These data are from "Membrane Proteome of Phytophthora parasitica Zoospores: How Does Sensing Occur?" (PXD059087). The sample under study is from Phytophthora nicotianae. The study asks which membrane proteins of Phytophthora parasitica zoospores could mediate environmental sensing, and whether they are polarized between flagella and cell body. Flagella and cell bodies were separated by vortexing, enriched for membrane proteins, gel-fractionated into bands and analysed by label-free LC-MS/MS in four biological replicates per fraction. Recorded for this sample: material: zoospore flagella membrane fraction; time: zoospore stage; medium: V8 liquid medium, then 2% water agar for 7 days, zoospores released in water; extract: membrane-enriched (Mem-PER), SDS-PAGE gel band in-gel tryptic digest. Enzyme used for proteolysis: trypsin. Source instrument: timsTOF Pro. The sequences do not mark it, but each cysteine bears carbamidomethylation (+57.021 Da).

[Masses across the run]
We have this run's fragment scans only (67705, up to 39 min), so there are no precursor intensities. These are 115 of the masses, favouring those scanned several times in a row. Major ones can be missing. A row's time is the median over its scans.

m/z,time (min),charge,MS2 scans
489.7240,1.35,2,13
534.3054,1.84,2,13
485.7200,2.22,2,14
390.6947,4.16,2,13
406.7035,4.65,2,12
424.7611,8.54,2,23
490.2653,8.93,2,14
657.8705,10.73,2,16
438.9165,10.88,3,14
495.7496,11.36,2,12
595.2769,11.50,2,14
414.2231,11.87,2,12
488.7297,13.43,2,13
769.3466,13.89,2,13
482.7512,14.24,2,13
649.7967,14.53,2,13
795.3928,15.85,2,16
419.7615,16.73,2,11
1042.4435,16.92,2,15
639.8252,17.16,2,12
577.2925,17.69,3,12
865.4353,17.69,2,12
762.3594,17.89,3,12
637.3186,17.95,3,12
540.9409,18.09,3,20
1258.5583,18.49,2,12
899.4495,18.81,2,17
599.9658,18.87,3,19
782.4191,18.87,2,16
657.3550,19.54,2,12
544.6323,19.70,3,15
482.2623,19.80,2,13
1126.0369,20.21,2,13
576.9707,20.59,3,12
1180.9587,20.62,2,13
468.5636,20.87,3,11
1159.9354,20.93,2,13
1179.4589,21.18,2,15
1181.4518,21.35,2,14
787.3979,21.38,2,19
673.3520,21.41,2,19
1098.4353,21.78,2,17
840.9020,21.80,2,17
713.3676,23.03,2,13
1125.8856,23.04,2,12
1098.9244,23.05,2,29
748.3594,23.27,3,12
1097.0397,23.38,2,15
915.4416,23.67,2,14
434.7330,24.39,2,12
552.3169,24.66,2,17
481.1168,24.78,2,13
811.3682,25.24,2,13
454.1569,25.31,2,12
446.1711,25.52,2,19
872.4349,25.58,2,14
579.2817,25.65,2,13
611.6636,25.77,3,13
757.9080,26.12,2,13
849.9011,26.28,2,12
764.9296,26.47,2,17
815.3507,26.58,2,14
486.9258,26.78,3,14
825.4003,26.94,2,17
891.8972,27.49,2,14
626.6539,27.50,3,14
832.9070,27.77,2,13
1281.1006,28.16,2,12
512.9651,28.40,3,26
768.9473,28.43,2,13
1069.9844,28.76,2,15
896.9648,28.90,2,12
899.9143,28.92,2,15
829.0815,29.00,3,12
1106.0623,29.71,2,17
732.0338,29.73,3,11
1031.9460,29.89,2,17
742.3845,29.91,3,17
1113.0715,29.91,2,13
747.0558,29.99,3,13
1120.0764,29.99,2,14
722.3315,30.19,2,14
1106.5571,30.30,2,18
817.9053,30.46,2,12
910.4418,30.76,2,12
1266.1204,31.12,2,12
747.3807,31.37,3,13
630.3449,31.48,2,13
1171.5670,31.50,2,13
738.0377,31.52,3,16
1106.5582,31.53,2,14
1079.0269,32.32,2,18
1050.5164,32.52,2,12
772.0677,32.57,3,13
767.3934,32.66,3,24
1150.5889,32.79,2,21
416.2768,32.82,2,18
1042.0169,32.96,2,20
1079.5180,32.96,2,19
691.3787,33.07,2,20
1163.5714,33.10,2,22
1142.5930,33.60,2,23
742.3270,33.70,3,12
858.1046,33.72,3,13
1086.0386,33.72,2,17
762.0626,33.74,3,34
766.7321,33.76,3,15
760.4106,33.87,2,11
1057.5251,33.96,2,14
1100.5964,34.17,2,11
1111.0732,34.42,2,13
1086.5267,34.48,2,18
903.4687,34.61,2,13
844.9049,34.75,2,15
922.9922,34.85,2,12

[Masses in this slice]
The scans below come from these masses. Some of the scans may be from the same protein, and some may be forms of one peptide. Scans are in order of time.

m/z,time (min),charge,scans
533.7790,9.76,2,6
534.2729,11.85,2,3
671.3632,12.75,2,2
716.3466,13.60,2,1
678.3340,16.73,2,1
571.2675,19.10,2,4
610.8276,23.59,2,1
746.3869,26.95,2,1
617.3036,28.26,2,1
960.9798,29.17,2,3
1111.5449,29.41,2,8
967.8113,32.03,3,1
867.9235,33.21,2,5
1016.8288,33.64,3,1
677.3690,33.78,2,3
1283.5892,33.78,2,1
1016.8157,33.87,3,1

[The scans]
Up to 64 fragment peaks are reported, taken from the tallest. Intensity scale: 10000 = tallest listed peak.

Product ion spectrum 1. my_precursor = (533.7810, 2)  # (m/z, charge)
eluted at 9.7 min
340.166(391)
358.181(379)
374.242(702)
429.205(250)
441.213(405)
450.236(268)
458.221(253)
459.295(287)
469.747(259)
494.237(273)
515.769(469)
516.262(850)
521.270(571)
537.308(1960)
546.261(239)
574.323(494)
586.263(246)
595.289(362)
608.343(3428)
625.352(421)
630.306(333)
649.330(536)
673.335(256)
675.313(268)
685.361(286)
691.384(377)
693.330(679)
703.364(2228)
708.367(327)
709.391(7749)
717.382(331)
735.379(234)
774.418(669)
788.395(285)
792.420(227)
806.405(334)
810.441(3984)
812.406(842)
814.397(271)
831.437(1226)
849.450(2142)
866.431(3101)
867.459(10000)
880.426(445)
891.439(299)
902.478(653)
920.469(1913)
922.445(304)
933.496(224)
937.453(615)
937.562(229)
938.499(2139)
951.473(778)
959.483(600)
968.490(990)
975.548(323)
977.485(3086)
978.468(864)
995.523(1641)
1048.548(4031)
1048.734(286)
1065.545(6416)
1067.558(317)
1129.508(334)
Peptide call: AGAGTTAYLNK (very strong)
Protein: Uncharacterized protein (AM587_10008044, A0A0W8BV22)
Explained peaks: 340.166 = b5-H2O; 374.242 = y3; 441.213 = b6-H2O; 469.747 = y9 2+; 537.308 = y4; 608.343 = y5; 675.313 = b8-H2O; 691.384 = y6-H2O; 693.330 = b8; 709.391 = y6; 788.395 = b9-H2O; 792.420 = y7-H2O; 806.405 = b9; 810.441 = y7; 849.450 = y8-H2O; 867.459 = y8; 938.499 = y9; 995.523 = y10
Further peaks fit a co-eluting peptide: AQYEDIAQK, charge 2, m/z 533.27; its peaks: 459.295 = y4; 574.323 = y5; 703.364 = y6; 866.431 = y7

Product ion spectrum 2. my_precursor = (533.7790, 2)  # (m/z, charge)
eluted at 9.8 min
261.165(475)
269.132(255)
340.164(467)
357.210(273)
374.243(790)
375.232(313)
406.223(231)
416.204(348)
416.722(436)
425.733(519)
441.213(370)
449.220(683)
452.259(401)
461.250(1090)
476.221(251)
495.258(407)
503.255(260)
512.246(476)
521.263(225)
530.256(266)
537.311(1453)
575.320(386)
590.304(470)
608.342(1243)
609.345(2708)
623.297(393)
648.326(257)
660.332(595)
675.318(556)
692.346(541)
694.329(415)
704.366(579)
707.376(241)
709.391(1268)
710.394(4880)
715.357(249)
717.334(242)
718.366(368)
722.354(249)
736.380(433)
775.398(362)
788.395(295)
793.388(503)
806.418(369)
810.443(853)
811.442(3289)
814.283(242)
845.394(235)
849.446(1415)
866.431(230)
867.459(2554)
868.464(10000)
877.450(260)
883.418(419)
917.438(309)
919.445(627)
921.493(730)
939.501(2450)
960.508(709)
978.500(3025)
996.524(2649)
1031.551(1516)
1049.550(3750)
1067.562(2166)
The same precursor as scan 1 and at about the same time. The peaks in common include that scan's b9, y3, y4, y5, y6, y7 and y8.
Peptide call: AGAGTTAYLNK (very strong)
Protein: Uncharacterized protein (AM587_10008044, A0A0W8BV22)
Explained peaks: 340.164 = b5-H2O; 357.210 = y3-NH3; 374.243 = y3; 441.213 = b6-H2O; 512.246 = b7-H2O; 530.256 = b7; 537.311 = y4; 608.342 = y5; 675.318 = b8-H2O; 709.391 = y6; 788.395 = b9-H2O; 806.418 = b9; 810.443 = y7; 849.446 = y8-H2O; 867.459 = y8; 978.500 = y10-NH3

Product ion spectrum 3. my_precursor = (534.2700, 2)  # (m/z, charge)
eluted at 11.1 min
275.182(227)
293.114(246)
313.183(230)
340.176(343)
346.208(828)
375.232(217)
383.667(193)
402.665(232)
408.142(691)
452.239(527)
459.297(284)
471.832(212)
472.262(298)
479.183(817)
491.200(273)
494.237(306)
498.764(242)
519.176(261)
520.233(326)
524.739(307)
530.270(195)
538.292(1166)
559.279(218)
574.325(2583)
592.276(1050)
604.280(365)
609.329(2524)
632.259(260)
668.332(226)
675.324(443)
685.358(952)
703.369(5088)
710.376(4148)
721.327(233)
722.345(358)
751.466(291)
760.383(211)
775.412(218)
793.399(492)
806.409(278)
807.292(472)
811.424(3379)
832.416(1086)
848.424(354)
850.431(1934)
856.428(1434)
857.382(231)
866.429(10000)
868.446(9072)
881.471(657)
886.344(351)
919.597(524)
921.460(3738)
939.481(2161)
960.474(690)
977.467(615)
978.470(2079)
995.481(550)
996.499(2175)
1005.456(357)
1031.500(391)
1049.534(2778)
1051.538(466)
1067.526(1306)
Compared with scan 1, this peptide measures about 0.98 Da heavier. Shared peaks include that scan's b9. Moved by the same mass: that scan's y4 to 538.292, y5 to 609.329, y6 to 710.376, y7 to 811.424, y8 to 868.446.
Peptide call: AGAGTTAYLN[Deamidated]K (very strong)
Protein: Uncharacterized protein (AM587_10008044, A0A0W8BV22)
Explained peaks: 538.292 = y4; 609.329 = y5; 710.376 = y6; 806.409 = b9; 811.424 = y7; 850.431 = y8-H2O; 868.446 = y8; 939.481 = y9; 996.499 = y10

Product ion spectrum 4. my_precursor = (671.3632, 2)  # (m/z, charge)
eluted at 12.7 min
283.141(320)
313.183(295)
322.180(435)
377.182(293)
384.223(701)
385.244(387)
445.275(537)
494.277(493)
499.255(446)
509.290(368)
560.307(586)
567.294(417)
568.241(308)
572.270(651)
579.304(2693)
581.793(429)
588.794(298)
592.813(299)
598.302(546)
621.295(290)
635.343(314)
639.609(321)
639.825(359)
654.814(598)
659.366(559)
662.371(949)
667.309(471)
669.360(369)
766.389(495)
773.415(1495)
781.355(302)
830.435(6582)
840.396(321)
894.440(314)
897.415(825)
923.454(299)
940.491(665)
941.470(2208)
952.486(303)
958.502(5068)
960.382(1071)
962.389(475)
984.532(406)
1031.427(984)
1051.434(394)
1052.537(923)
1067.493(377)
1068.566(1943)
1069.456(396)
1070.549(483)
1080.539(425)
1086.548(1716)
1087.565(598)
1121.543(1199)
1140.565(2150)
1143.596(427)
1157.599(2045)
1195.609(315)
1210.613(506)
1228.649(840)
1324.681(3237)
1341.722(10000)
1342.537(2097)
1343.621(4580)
Peptide call: LAAQQGNVDANLK (very strong)
Protein: DOD-type homing endonuclease domain-containing protein (L917_19447, W2K628)
Explained peaks: 384.223 = b4; 445.275 = y4; 494.277 = b5-H2O; 560.307 = y5; 579.304 = y11 2+; 659.366 = y6; 773.415 = y7; 830.435 = y8; 940.491 = y9-H2O; 941.470 = y9-NH3; 958.502 = y9; 1086.548 = y10; 1140.565 = y11-NH3; 1157.599 = y11; 1195.609 = b12; 1210.613 = y12-H2O; 1228.649 = y12; 1341.722 = precursor

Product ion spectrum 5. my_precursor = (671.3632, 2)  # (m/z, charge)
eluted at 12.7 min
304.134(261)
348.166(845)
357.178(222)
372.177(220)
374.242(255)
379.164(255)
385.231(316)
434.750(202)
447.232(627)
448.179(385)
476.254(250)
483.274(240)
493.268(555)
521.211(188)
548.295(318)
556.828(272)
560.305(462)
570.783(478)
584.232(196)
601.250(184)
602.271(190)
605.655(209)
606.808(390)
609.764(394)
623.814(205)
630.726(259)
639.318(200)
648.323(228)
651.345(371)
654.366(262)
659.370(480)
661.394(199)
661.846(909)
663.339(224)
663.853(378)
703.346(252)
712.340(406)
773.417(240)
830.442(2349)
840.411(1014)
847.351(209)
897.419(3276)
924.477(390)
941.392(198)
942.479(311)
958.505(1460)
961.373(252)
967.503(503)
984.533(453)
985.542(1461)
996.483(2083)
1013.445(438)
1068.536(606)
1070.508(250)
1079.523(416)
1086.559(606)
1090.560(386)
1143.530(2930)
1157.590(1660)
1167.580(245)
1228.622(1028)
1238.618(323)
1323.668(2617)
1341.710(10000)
The same precursor as scan 4 and at about the same time. The peaks in common include that scan's y5, y6, y7, y8, y9, y10, y11 and y12.
Peptide call: LAAQQGNVDANLK (very strong)
Protein: DOD-type homing endonuclease domain-containing protein (L917_19447, W2K628)
Explained peaks: 374.242 = y3; 560.305 = y5; 570.783 = y11-NH3 2+; 659.370 = y6; 773.417 = y7; 830.442 = y8; 958.505 = y9; 1068.536 = y10-H2O; 1086.559 = y10; 1157.590 = y11; 1228.622 = y12; 1341.710 = precursor

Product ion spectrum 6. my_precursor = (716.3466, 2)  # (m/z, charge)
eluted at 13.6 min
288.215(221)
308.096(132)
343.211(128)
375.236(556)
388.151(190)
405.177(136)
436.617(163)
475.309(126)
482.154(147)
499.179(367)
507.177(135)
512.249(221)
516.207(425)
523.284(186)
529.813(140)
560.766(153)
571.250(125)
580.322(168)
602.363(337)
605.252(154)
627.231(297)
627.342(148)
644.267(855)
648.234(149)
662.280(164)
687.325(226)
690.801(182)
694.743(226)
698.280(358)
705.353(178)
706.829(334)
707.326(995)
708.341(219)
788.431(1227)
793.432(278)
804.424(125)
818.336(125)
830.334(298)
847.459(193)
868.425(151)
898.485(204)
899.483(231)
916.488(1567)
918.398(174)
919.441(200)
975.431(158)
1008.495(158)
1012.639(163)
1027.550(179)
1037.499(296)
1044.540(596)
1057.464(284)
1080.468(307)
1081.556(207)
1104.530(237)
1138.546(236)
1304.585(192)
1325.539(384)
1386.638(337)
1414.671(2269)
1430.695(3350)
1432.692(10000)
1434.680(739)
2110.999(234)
Peptide call: SGDQQQADNLSLR (strong)
Protein: PH domain-containing protein (L914_18641, W2MFG3)
Explained peaks: 375.236 = y3; 388.151 = b4; 499.179 = b5-NH3; 516.207 = b5; 602.363 = y5; 627.231 = b6-NH3; 644.267 = b6; 698.280 = b7-NH3; 788.431 = y7; 830.334 = b8; 898.485 = y8-H2O; 899.483 = y8-H2O iso1; 916.488 = y8; 1044.540 = y9; 1057.464 = b10

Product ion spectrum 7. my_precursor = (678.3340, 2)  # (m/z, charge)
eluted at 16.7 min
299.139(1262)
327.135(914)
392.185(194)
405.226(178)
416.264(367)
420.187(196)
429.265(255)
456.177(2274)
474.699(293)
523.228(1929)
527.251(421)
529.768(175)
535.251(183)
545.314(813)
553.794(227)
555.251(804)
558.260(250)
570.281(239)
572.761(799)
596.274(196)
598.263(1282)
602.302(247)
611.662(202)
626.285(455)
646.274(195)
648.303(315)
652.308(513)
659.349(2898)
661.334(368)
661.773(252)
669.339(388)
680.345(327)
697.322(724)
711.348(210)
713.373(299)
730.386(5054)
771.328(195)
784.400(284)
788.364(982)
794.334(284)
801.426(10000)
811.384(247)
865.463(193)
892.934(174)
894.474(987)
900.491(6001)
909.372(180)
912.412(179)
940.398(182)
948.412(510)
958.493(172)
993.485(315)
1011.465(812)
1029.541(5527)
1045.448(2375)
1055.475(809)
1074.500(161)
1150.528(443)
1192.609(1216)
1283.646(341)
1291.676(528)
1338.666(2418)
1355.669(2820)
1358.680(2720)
Peptide call: YYEVAANEAVAR (very strong)
Protein: DOD-type homing endonuclease domain-containing protein (L917_19447, W2K628)
Explained peaks: 299.139 = a2; 327.135 = b2; 392.185 = internal-YEV; 416.264 = y4; 456.177 = b3; 527.251 = a4; 545.314 = y5; 555.251 = b4; 626.285 = b5; 659.349 = y6; 669.339 = precursor-H2O 2+; 697.322 = b6; 730.386 = y7; 784.400 = y8-NH3; 794.334 = b7-NH3; 801.426 = y8; 900.491 = y9; 912.412 = a8; 940.398 = b8; 1029.541 = y10; 1192.609 = y11; 1355.669 = precursor

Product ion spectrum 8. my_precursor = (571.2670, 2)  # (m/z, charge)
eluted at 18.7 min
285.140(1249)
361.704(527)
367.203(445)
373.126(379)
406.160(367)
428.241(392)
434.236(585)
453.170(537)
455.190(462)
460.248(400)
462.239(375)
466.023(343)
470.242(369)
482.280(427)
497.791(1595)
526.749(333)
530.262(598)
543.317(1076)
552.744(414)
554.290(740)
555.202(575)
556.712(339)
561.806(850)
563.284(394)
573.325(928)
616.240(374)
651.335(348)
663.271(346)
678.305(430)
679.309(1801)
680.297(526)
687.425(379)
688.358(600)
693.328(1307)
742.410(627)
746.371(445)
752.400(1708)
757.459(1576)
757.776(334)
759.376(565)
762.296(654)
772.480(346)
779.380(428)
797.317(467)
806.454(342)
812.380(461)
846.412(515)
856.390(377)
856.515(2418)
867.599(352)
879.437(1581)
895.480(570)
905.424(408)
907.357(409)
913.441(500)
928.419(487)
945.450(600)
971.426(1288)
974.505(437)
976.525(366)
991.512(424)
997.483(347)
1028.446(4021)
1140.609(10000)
Peptide call: IGDYYYYGK (strong)
Protein: DOD-type homing endonuclease domain-containing protein (L917_19447, W2K628)
Explained peaks: 367.203 = y3; 530.262 = y4; 693.328 = y5; 856.390 = y6; 971.426 = y7; 1028.446 = y8

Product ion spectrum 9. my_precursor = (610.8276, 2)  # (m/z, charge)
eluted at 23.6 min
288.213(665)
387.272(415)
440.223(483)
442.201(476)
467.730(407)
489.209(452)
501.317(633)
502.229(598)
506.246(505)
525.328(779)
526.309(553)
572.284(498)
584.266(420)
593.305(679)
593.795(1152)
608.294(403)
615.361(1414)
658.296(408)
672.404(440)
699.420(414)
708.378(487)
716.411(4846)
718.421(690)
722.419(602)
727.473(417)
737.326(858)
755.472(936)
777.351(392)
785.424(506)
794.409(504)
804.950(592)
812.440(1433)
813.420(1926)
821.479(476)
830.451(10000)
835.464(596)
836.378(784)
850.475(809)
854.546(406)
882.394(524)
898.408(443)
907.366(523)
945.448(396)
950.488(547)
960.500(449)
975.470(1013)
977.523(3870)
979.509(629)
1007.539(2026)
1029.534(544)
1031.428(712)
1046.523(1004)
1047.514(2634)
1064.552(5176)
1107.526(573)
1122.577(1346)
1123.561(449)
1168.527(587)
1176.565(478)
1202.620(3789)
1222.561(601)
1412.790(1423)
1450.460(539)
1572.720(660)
Peptide call: GVSFNTNNVLR (very strong)
Protein: Uncharacterized protein (AM587_10008044, A0A0W8BV22)
Explained peaks: 387.272 = y3; 501.317 = y4; 615.361 = y5; 716.411 = y6; 812.440 = y7-H2O; 813.420 = y7-NH3; 830.451 = y7; 960.500 = y8-NH3; 977.523 = y8; 1046.523 = b10; 1047.514 = y9-NH3; 1064.552 = y9

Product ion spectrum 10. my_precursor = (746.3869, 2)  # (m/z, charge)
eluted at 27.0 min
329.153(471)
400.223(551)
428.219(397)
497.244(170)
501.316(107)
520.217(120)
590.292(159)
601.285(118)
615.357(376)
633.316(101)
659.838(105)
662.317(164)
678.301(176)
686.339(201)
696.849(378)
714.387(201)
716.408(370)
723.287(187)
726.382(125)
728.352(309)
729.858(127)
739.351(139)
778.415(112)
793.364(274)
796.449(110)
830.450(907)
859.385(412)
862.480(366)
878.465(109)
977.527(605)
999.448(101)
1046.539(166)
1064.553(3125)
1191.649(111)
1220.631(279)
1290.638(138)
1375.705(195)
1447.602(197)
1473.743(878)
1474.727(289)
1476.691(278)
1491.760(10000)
Relative to scan 9, this peptide measures about 271.12 Da heavier. Shared peaks include scan 9's y4, y5, y6, y7, y8 and y9.
Peptide call: VGDGVSFNTNNVLR (very strong)
Protein: Uncharacterized protein (AM587_10008044, A0A0W8BV22)
Explained peaks: 400.223 = a5; 428.219 = b5; 501.316 = y4; 615.357 = y5; 662.317 = b7; 696.849 = y13 2+; 716.408 = y6; 830.450 = y7; 977.527 = y8; 1046.539 = y9-H2O; 1064.553 = y9; 1491.760 = precursor

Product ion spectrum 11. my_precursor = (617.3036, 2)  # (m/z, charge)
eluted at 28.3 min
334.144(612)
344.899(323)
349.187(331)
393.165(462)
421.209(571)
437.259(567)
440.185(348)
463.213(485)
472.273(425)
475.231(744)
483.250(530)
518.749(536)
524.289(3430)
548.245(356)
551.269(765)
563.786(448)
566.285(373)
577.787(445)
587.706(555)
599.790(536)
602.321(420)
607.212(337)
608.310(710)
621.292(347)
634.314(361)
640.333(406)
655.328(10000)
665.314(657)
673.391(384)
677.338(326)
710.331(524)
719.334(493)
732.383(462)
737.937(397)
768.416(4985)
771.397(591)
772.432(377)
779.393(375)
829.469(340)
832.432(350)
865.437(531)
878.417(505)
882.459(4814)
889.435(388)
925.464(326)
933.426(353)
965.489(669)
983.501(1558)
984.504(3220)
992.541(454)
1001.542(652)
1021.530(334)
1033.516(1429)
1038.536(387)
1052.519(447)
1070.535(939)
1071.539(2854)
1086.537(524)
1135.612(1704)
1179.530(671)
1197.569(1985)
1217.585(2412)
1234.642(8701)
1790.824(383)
Peptide call: YSTNIMSYVR (very strong)
Protein: Uncharacterized protein (AM587_10008044, A0A0W8BV22)
Explained peaks: 334.144 = b3-H2O; 437.259 = y3; 483.250 = y8-H2O 2+; 524.289 = y4; 608.310 = precursor-H2O 2+; 655.328 = y5; 710.331 = b6; 768.416 = y6; 865.437 = y7-NH3; 882.459 = y7; 965.489 = y8-H2O; 983.501 = y8; 1052.519 = y9-H2O; 1070.535 = y9

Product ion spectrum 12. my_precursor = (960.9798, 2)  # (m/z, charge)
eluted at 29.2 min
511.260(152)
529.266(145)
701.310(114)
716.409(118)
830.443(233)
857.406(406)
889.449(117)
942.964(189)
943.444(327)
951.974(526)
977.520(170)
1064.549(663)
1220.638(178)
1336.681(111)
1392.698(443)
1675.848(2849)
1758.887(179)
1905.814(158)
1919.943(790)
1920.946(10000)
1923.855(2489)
Against scan 10, the neutral mass is about 429.19 Da heavier. The peaks in common include scan 10's y6, y7, y8 and y9. Moved by the same mass: that scan's b5 to 857.406 (b10 here).
Peptide call: GSTPSVGDGVSFNTNNVLR (strong)
Protein: Uncharacterized protein (AM587_10008044, A0A0W8BV22)
Explained peaks: 511.260 = b6-H2O; 529.266 = b6; 701.310 = b8; 716.409 = y6; 830.443 = y7; 857.406 = b10; 951.974 = precursor-H2O 2+; 977.520 = y8; 1064.549 = y9; 1220.638 = y11; 1392.698 = y13; 1675.848 = y16; 1758.887 = y17-H2O; 1920.946 = precursor

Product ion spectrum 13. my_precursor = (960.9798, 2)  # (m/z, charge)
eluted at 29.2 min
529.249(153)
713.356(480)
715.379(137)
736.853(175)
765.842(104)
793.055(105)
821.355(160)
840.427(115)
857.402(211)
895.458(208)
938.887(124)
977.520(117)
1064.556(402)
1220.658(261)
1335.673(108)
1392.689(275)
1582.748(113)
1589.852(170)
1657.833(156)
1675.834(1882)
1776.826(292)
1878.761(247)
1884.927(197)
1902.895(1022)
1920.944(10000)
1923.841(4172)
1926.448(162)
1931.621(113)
Same precursor as scan 12 and at about the same time. The peaks in common include scan 12's b10, y8, y9, y11, y13 and y16.
Peptide call: GSTPSVGDGVSFNTNNVLR (strong)
Protein: Uncharacterized protein (AM587_10008044, A0A0W8BV22)
Explained peaks: 857.402 = b10; 977.520 = y8; 1064.556 = y9; 1220.658 = y11; 1335.673 = y12; 1392.689 = y13; 1657.833 = y16-H2O; 1675.834 = y16; 1920.944 = precursor

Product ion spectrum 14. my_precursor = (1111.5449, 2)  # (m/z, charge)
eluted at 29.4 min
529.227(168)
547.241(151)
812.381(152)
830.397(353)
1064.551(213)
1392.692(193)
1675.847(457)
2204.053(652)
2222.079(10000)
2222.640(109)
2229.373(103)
Against scan 12, the neutral mass is about 301.13 Da heavier. Shared peaks include scan 12's y9, y13 and y16. Moved by the same mass: that scan's b6 to 830.397 (b9 here).
Peptide call: ATEGSTPSVGDGVSFNTNNVLR (weak)
Protein: Uncharacterized protein (AM587_10008044, A0A0W8BV22), if the peptide is right
Explained peaks: 529.227 = b6-H2O; 547.241 = b6; 812.381 = b9-H2O; 830.397 = b9; 1064.551 = y9; 1392.692 = y13; 1675.847 = y16; 2222.079 = precursor

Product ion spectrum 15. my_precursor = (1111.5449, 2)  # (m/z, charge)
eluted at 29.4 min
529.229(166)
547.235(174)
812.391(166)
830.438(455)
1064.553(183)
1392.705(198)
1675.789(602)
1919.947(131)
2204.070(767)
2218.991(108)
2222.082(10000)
Relative to scan 12, this peptide measures about 301.13 Da heavier. The peaks in common include scan 12's y7, y9 and y13.
Peptide call: ATEGSTPSVGDGVSFNTNNVLR (weak)
Protein: Uncharacterized protein (AM587_10008044, A0A0W8BV22), if the peptide is right
Explained peaks: 529.229 = b6-H2O; 547.235 = b6; 812.391 = b9-H2O; 830.438 = y7; 1064.553 = y9; 1392.705 = y13; 2222.082 = precursor

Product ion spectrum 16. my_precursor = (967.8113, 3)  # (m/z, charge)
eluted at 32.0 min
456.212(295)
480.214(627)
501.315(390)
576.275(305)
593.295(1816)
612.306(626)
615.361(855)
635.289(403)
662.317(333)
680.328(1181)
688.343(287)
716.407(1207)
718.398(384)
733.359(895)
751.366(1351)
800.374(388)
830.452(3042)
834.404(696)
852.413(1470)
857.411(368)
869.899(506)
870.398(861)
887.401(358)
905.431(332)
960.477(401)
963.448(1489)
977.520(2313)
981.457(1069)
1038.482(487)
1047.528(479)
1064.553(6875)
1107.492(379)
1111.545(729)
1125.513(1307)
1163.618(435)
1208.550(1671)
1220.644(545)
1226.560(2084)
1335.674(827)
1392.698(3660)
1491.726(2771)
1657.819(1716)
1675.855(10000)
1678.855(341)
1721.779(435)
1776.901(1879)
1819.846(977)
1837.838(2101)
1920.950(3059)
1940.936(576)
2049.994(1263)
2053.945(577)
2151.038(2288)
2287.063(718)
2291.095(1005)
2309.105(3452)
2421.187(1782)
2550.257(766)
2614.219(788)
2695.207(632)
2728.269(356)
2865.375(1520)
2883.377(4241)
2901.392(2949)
Compared with scan 12, the neutral mass is about 980.47 Da heavier. Recurring here: scan 12's y6, y7, y8, y9, y11, y13 and y16. Moved by the same mass: that scan's b10 to 1837.838 (b19 here).
Peptide call: STYQLSATEGSTPSVGDGVSFNTNNVLR (very strong)
Protein: Uncharacterized protein (AM587_10008044, A0A0W8BV22)
Explained peaks: 456.212 = internal-PSVGD; 480.214 = b4; 501.315 = y4; 576.275 = b5-NH3; 593.295 = b5; 615.361 = y5; 662.317 = b6-H2O; 680.328 = b6; 688.343 = y13-NH3 2+; 716.407 = y6; 733.359 = b7-H2O; 751.366 = b7; 830.452 = y7; 834.404 = b8-H2O; 852.413 = b8; 963.448 = b9-H2O; 977.520 = y8; 981.457 = b9; 1038.482 = b10; 1047.528 = y9-NH3; 1064.553 = y9; 1107.492 = b11-H2O; 1111.545 = y22 2+; 1125.513 = b11; 1163.618 = y10; 1208.550 = b12-H2O; 1220.644 = y11; 1226.560 = b12; 1335.674 = y12; 1392.698 = y13; 1675.855 = y16; 1776.901 = y17; 1819.846 = b19-H2O; 1837.838 = b19; 1920.950 = y19; 2049.994 = y20; 2053.945 = b21-H2O; 2151.038 = y21; 2287.063 = b23; 2291.095 = y23-H2O; 2309.105 = y23; 2550.257 = y25; 2614.219 = b26; 2901.392 = precursor

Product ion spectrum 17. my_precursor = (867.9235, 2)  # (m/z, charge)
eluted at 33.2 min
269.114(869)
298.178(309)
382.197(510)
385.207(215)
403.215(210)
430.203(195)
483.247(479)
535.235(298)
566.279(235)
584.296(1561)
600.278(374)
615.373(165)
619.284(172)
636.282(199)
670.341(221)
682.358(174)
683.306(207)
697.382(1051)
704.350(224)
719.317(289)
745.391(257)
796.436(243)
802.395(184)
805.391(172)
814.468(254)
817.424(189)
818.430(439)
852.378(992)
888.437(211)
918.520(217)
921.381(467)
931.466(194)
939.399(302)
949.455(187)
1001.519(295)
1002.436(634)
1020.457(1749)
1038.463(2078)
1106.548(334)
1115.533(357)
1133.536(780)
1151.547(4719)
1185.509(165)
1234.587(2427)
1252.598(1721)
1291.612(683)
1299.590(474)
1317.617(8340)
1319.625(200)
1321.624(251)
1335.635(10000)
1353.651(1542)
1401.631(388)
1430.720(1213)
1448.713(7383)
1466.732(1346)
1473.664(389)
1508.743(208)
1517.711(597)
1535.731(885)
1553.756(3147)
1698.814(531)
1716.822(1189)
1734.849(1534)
Peptide call: TTGSTSTTDSVITTLSY (very strong)
Protein: Uncharacterized protein (AM587_10008044, A0A0W8BV22)
Explained peaks: 269.114 = y2; 382.197 = y3; 483.247 = y4; 535.235 = b6; 566.279 = y5-H2O; 584.296 = y5; 636.282 = b7; 697.382 = y6; 719.317 = b8-H2O; 796.436 = y7; 921.381 = b10-H2O; 939.399 = b10; 1020.457 = b11-H2O; 1038.463 = b11; 1133.536 = b12-H2O; 1151.547 = b12; 1234.587 = b13-H2O; 1252.598 = b13; 1335.635 = b14-H2O; 1353.651 = b14; 1448.713 = b15-H2O; 1466.732 = b15; 1535.731 = b16-H2O; 1553.756 = b16

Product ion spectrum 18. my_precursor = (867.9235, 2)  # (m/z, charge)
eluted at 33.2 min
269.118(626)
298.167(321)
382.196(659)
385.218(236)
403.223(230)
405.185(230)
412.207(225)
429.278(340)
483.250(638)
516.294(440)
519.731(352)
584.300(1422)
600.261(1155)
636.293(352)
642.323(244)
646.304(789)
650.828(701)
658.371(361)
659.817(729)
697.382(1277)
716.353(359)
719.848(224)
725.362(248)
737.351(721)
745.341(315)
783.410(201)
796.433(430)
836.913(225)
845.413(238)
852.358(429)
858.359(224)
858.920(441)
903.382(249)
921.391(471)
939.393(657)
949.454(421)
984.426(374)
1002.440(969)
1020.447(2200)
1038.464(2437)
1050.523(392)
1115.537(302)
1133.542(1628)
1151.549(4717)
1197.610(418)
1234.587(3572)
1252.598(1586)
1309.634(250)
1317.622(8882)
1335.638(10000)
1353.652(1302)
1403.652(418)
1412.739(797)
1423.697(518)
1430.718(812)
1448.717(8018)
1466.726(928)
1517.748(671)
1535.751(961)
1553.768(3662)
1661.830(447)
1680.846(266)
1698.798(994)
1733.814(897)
The same precursor as scan 17 and at about the same time. The peaks in common include that scan's b15, b16, y2, y3, y4, y5, y6 and y7.
Peptide call: TTGSTSTTDSVITTLSY (very strong)
Protein: Uncharacterized protein (AM587_10008044, A0A0W8BV22)
Explained peaks: 269.118 = y2; 382.196 = y3; 403.223 = internal-TTLS; 483.250 = y4; 584.300 = y5; 636.293 = b7; 697.382 = y6; 796.433 = y7; 852.358 = b9; 858.920 = precursor-H2O 2+; 921.391 = b10-H2O; 939.393 = b10; 1020.447 = b11-H2O; 1038.464 = b11; 1133.542 = b12-H2O; 1151.549 = b12; 1234.587 = b13-H2O; 1252.598 = b13; 1335.638 = b14-H2O; 1353.652 = b14; 1448.717 = b15-H2O; 1466.726 = b15; 1535.751 = b16-H2O; 1553.768 = b16

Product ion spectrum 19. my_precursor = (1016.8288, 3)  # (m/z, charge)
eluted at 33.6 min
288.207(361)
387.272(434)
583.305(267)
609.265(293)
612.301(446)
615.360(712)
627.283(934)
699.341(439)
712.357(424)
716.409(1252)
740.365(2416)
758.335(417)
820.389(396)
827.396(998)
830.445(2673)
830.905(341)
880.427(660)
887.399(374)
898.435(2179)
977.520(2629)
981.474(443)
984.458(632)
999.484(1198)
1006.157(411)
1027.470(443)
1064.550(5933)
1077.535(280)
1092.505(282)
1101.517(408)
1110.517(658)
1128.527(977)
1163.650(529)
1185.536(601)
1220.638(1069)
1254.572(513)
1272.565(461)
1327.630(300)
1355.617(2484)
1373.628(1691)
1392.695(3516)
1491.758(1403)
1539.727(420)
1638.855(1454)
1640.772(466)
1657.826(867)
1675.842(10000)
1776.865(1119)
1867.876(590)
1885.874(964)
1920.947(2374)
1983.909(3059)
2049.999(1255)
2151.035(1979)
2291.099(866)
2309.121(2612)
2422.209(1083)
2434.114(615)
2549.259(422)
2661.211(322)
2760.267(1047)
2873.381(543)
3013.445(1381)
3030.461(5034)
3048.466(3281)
Relative to scan 16, this peptide measures about 147.05 Da heavier. Recurring here: that scan's y9, y11, y13, y16, y19, y20, y21 and y23. Moved by the same mass: that scan's b5 to 740.365 (b6 here), b6 to 827.396 (b7 here), b7 to 898.435 (b8 here), b8 to 999.484 (b9 here), b9 to 1128.527 (b10 here).
Peptide call: FSTYQLSATEGSTPSVGDGVSFNTNNVLR (very strong)
Protein: Uncharacterized protein (AM587_10008044, A0A0W8BV22)
Explained peaks: 288.207 = y2; 387.272 = y3; 609.265 = b5-H2O; 615.360 = y5; 627.283 = b5; 716.409 = y6; 740.365 = b6; 827.396 = b7; 830.445 = y7; 880.427 = b8-H2O; 898.435 = b8; 977.520 = y8; 981.474 = b9-H2O; 999.484 = b9; 1064.550 = y9; 1110.517 = b10-H2O; 1128.527 = b10; 1185.536 = b11; 1220.638 = y11; 1254.572 = b12-H2O; 1272.565 = b12; 1355.617 = b13-H2O; 1373.628 = b13; 1392.695 = y13; 1491.758 = y14; 1657.826 = y16-H2O; 1675.842 = y16; 1885.874 = b19; 1920.947 = y19; 2049.999 = y20; 2151.035 = y21; 2291.099 = y23-H2O; 2309.121 = y23; 2422.209 = y24; 2434.114 = b24; 3048.466 = precursor

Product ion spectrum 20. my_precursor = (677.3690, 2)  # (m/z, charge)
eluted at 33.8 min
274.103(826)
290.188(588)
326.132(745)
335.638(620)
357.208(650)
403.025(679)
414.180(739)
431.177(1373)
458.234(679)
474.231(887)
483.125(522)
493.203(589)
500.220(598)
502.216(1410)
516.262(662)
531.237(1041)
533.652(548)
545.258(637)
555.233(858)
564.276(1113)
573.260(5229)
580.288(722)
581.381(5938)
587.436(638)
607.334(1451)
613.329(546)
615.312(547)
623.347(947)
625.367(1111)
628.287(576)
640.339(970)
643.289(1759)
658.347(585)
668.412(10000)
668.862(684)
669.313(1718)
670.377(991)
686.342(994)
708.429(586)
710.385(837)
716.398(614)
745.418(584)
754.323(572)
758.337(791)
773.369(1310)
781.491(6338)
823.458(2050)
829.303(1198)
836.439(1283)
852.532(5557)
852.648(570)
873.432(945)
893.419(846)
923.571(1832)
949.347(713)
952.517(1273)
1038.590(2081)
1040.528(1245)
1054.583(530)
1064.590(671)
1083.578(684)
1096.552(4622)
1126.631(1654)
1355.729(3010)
Peptide call: DLSDAALSPLVPR (strong)
Protein: DOD-type homing endonuclease domain-containing protein (L917_19447, W2K628)
Explained peaks: 274.103 = internal-SDA; 431.177 = b4; 502.216 = b5; 545.258 = a6; 555.233 = b6-H2O; 573.260 = b6; 581.381 = y5; 658.347 = a7; 668.412 = y6; 668.862 = precursor-NH3 2+; 686.342 = b7; 773.369 = b8; 781.491 = y7; 852.532 = y8; 923.571 = y9; 1038.590 = y10

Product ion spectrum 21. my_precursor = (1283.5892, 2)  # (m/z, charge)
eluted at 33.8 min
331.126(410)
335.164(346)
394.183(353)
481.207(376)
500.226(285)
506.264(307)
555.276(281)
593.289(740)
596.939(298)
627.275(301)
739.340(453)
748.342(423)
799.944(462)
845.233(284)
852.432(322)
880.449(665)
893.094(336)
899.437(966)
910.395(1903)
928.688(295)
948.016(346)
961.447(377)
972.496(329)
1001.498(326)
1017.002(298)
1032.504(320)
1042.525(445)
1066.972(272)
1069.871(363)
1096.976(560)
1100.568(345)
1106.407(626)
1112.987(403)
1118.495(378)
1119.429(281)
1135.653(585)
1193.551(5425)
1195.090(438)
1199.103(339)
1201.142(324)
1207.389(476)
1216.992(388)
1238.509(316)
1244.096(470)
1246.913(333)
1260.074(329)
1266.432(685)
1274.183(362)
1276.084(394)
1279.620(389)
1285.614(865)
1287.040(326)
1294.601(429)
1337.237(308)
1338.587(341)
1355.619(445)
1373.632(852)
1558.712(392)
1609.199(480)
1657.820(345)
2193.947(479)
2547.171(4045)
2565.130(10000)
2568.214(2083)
Compared with scan 19, the neutral mass is about 482.30 Da lighter. Shared peaks include that scan's b5 and b13. Moved by the same mass: scan 19's y13 to 910.395 (y9 here), y16 to 1193.551 (y12 here).
Peptide call: FSTYQLSATEGSTPSVGDGVSFNTN (weak)
Protein: Uncharacterized protein (AM587_10008044, A0A0W8BV22), if the peptide is right
Explained peaks: 331.126 = y3-NH3; 481.207 = b4-H2O; 506.264 = internal-TYQL; 627.275 = b5; 910.395 = y9; 1193.551 = y12; 1294.601 = y13; 1355.619 = b13-H2O; 1373.632 = b13

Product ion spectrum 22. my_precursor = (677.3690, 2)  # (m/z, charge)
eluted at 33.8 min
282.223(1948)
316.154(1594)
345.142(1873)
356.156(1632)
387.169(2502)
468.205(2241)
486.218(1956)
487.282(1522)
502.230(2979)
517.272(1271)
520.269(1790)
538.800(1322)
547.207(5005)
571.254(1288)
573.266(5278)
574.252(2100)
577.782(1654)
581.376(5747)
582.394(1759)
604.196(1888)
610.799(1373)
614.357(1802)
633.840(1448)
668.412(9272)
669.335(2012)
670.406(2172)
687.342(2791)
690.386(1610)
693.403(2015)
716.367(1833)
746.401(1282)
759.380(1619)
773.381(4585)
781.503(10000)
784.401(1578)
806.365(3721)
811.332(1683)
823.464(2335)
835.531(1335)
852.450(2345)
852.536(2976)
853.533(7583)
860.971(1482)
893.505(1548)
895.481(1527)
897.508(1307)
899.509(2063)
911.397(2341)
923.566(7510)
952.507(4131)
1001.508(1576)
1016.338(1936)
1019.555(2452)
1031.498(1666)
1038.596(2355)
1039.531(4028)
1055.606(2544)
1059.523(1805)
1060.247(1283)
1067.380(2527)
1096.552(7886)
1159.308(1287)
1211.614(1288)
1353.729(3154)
Same precursor as scan 20 and at about the same time. The peaks in common include scan 20's b6, b8, y5, y6, y7, y8, y9 and y10.
Peptide call: DLSDAALSPLVPR (strong)
Protein: DOD-type homing endonuclease domain-containing protein (L917_19447, W2K628)
Explained peaks: 316.154 = b3; 345.142 = internal-SDAA; 573.266 = b6; 581.376 = y5; 668.412 = y6; 773.381 = b8; 781.503 = y7; 852.536 = y8; 923.566 = y9; 1038.596 = y10

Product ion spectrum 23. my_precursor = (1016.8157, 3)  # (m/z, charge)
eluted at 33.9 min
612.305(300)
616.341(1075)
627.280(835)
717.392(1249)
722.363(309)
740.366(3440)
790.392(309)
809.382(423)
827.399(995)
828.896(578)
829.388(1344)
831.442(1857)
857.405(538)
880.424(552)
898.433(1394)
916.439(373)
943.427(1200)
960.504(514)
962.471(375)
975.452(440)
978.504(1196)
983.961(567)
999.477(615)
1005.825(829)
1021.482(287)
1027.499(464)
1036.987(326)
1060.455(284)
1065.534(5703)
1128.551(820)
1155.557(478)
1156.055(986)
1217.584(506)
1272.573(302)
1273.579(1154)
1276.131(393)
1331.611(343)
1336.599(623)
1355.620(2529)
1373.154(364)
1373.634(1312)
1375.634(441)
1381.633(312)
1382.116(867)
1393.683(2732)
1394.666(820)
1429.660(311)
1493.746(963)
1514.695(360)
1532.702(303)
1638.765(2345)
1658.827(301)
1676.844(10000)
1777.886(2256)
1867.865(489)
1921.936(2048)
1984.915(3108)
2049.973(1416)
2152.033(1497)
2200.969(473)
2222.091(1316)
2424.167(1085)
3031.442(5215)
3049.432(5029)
The same precursor as scan 19 and at about the same time. Recurring here: that scan's b5, b6, b7, b8, b9, b12, b13 and y20.
Peptide call: FSTYQLSATEGSTPSVGDGVSFNTNNVLR (strong)
Protein: Uncharacterized protein (AM587_10008044, A0A0W8BV22)
Explained peaks: 627.280 = b5; 722.363 = b6-H2O; 740.366 = b6; 809.382 = b7-H2O; 827.399 = b7; 880.424 = b8-H2O; 898.433 = b8; 960.504 = y8-NH3; 999.477 = b9; 1272.573 = b12; 1355.620 = b13-H2O; 1373.634 = b13; 1375.634 = y13-NH3; 1638.765 = b16-H2O; 1658.827 = y16-NH3; 1867.865 = b19-H2O; 1984.915 = b20; 2049.973 = y20; 2200.969 = b22-H2O; 2222.091 = y22

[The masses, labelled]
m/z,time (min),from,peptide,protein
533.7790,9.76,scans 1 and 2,AGAGTTAYLNK,Uncharacterized protein (A0A0W8BV22)
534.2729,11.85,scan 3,AGAGTTAYLN[Deamidated]K,Uncharacterized protein (A0A0W8BV22)
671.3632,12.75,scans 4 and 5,LAAQQGNVDANLK,DOD-type homing endonuclease domain-containing protein (W2K628)
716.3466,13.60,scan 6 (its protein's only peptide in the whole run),SGDQQQADNLSLR,PH domain-containing protein (W2MFG3) (rests on one peptide)
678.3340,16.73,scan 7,YYEVAANEAVAR,DOD-type homing endonuclease domain-containing protein (W2K628)
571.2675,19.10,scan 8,IGDYYYYGK,DOD-type homing endonuclease domain-containing protein (W2K628)
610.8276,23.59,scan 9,GVSFNTNNVLR,Uncharacterized protein (A0A0W8BV22)
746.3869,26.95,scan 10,VGDGVSFNTNNVLR,Uncharacterized protein (A0A0W8BV22)
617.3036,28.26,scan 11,YSTNIMSYVR,Uncharacterized protein (A0A0W8BV22)
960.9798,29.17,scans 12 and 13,GSTPSVGDGVSFNTNNVLR,Uncharacterized protein (A0A0W8BV22)
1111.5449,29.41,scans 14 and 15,ATEGSTPSVGDGVSFNTNNVLR (uncertain),"Uncharacterized protein (A0A0W8BV22), if the peptide is right"
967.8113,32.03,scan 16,STYQLSATEGSTPSVGDGVSFNTNNVLR,Uncharacterized protein (A0A0W8BV22)
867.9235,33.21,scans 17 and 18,TTGSTSTTDSVITTLSY,Uncharacterized protein (A0A0W8BV22)
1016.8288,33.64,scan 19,FSTYQLSATEGSTPSVGDGVSFNTNNVLR,Uncharacterized protein (A0A0W8BV22)
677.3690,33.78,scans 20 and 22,DLSDAALSPLVPR,DOD-type homing endonuclease domain-containing protein (W2K628)
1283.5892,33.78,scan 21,FSTYQLSATEGSTPSVGDGVSFNTN (uncertain),"Uncharacterized protein (A0A0W8BV22), if the peptide is right"
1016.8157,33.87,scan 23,FSTYQLSATEGSTPSVGDGVSFNTNNVLR,Uncharacterized protein (A0A0W8BV22)

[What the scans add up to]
- Scans 1, 2, 3, 9, 10, 11, 12, 13, 16, 17, 18, 19 and 23: 8 peptides of Uncharacterized protein (AM587_10008044, A0A0W8BV22). These scans cover residues 64-103, 128-137 and 140-156 of its 604 residues. Scans 14, 15 and 21 may belong here too.
- Scans 4, 5, 7, 8, 20 and 22: 4 peptides of DOD-type homing endonuclease domain-containing protein (L917_19447, W2K628). These scans cover residues 58-70, 176-187 and 505-526 of its 719 residues.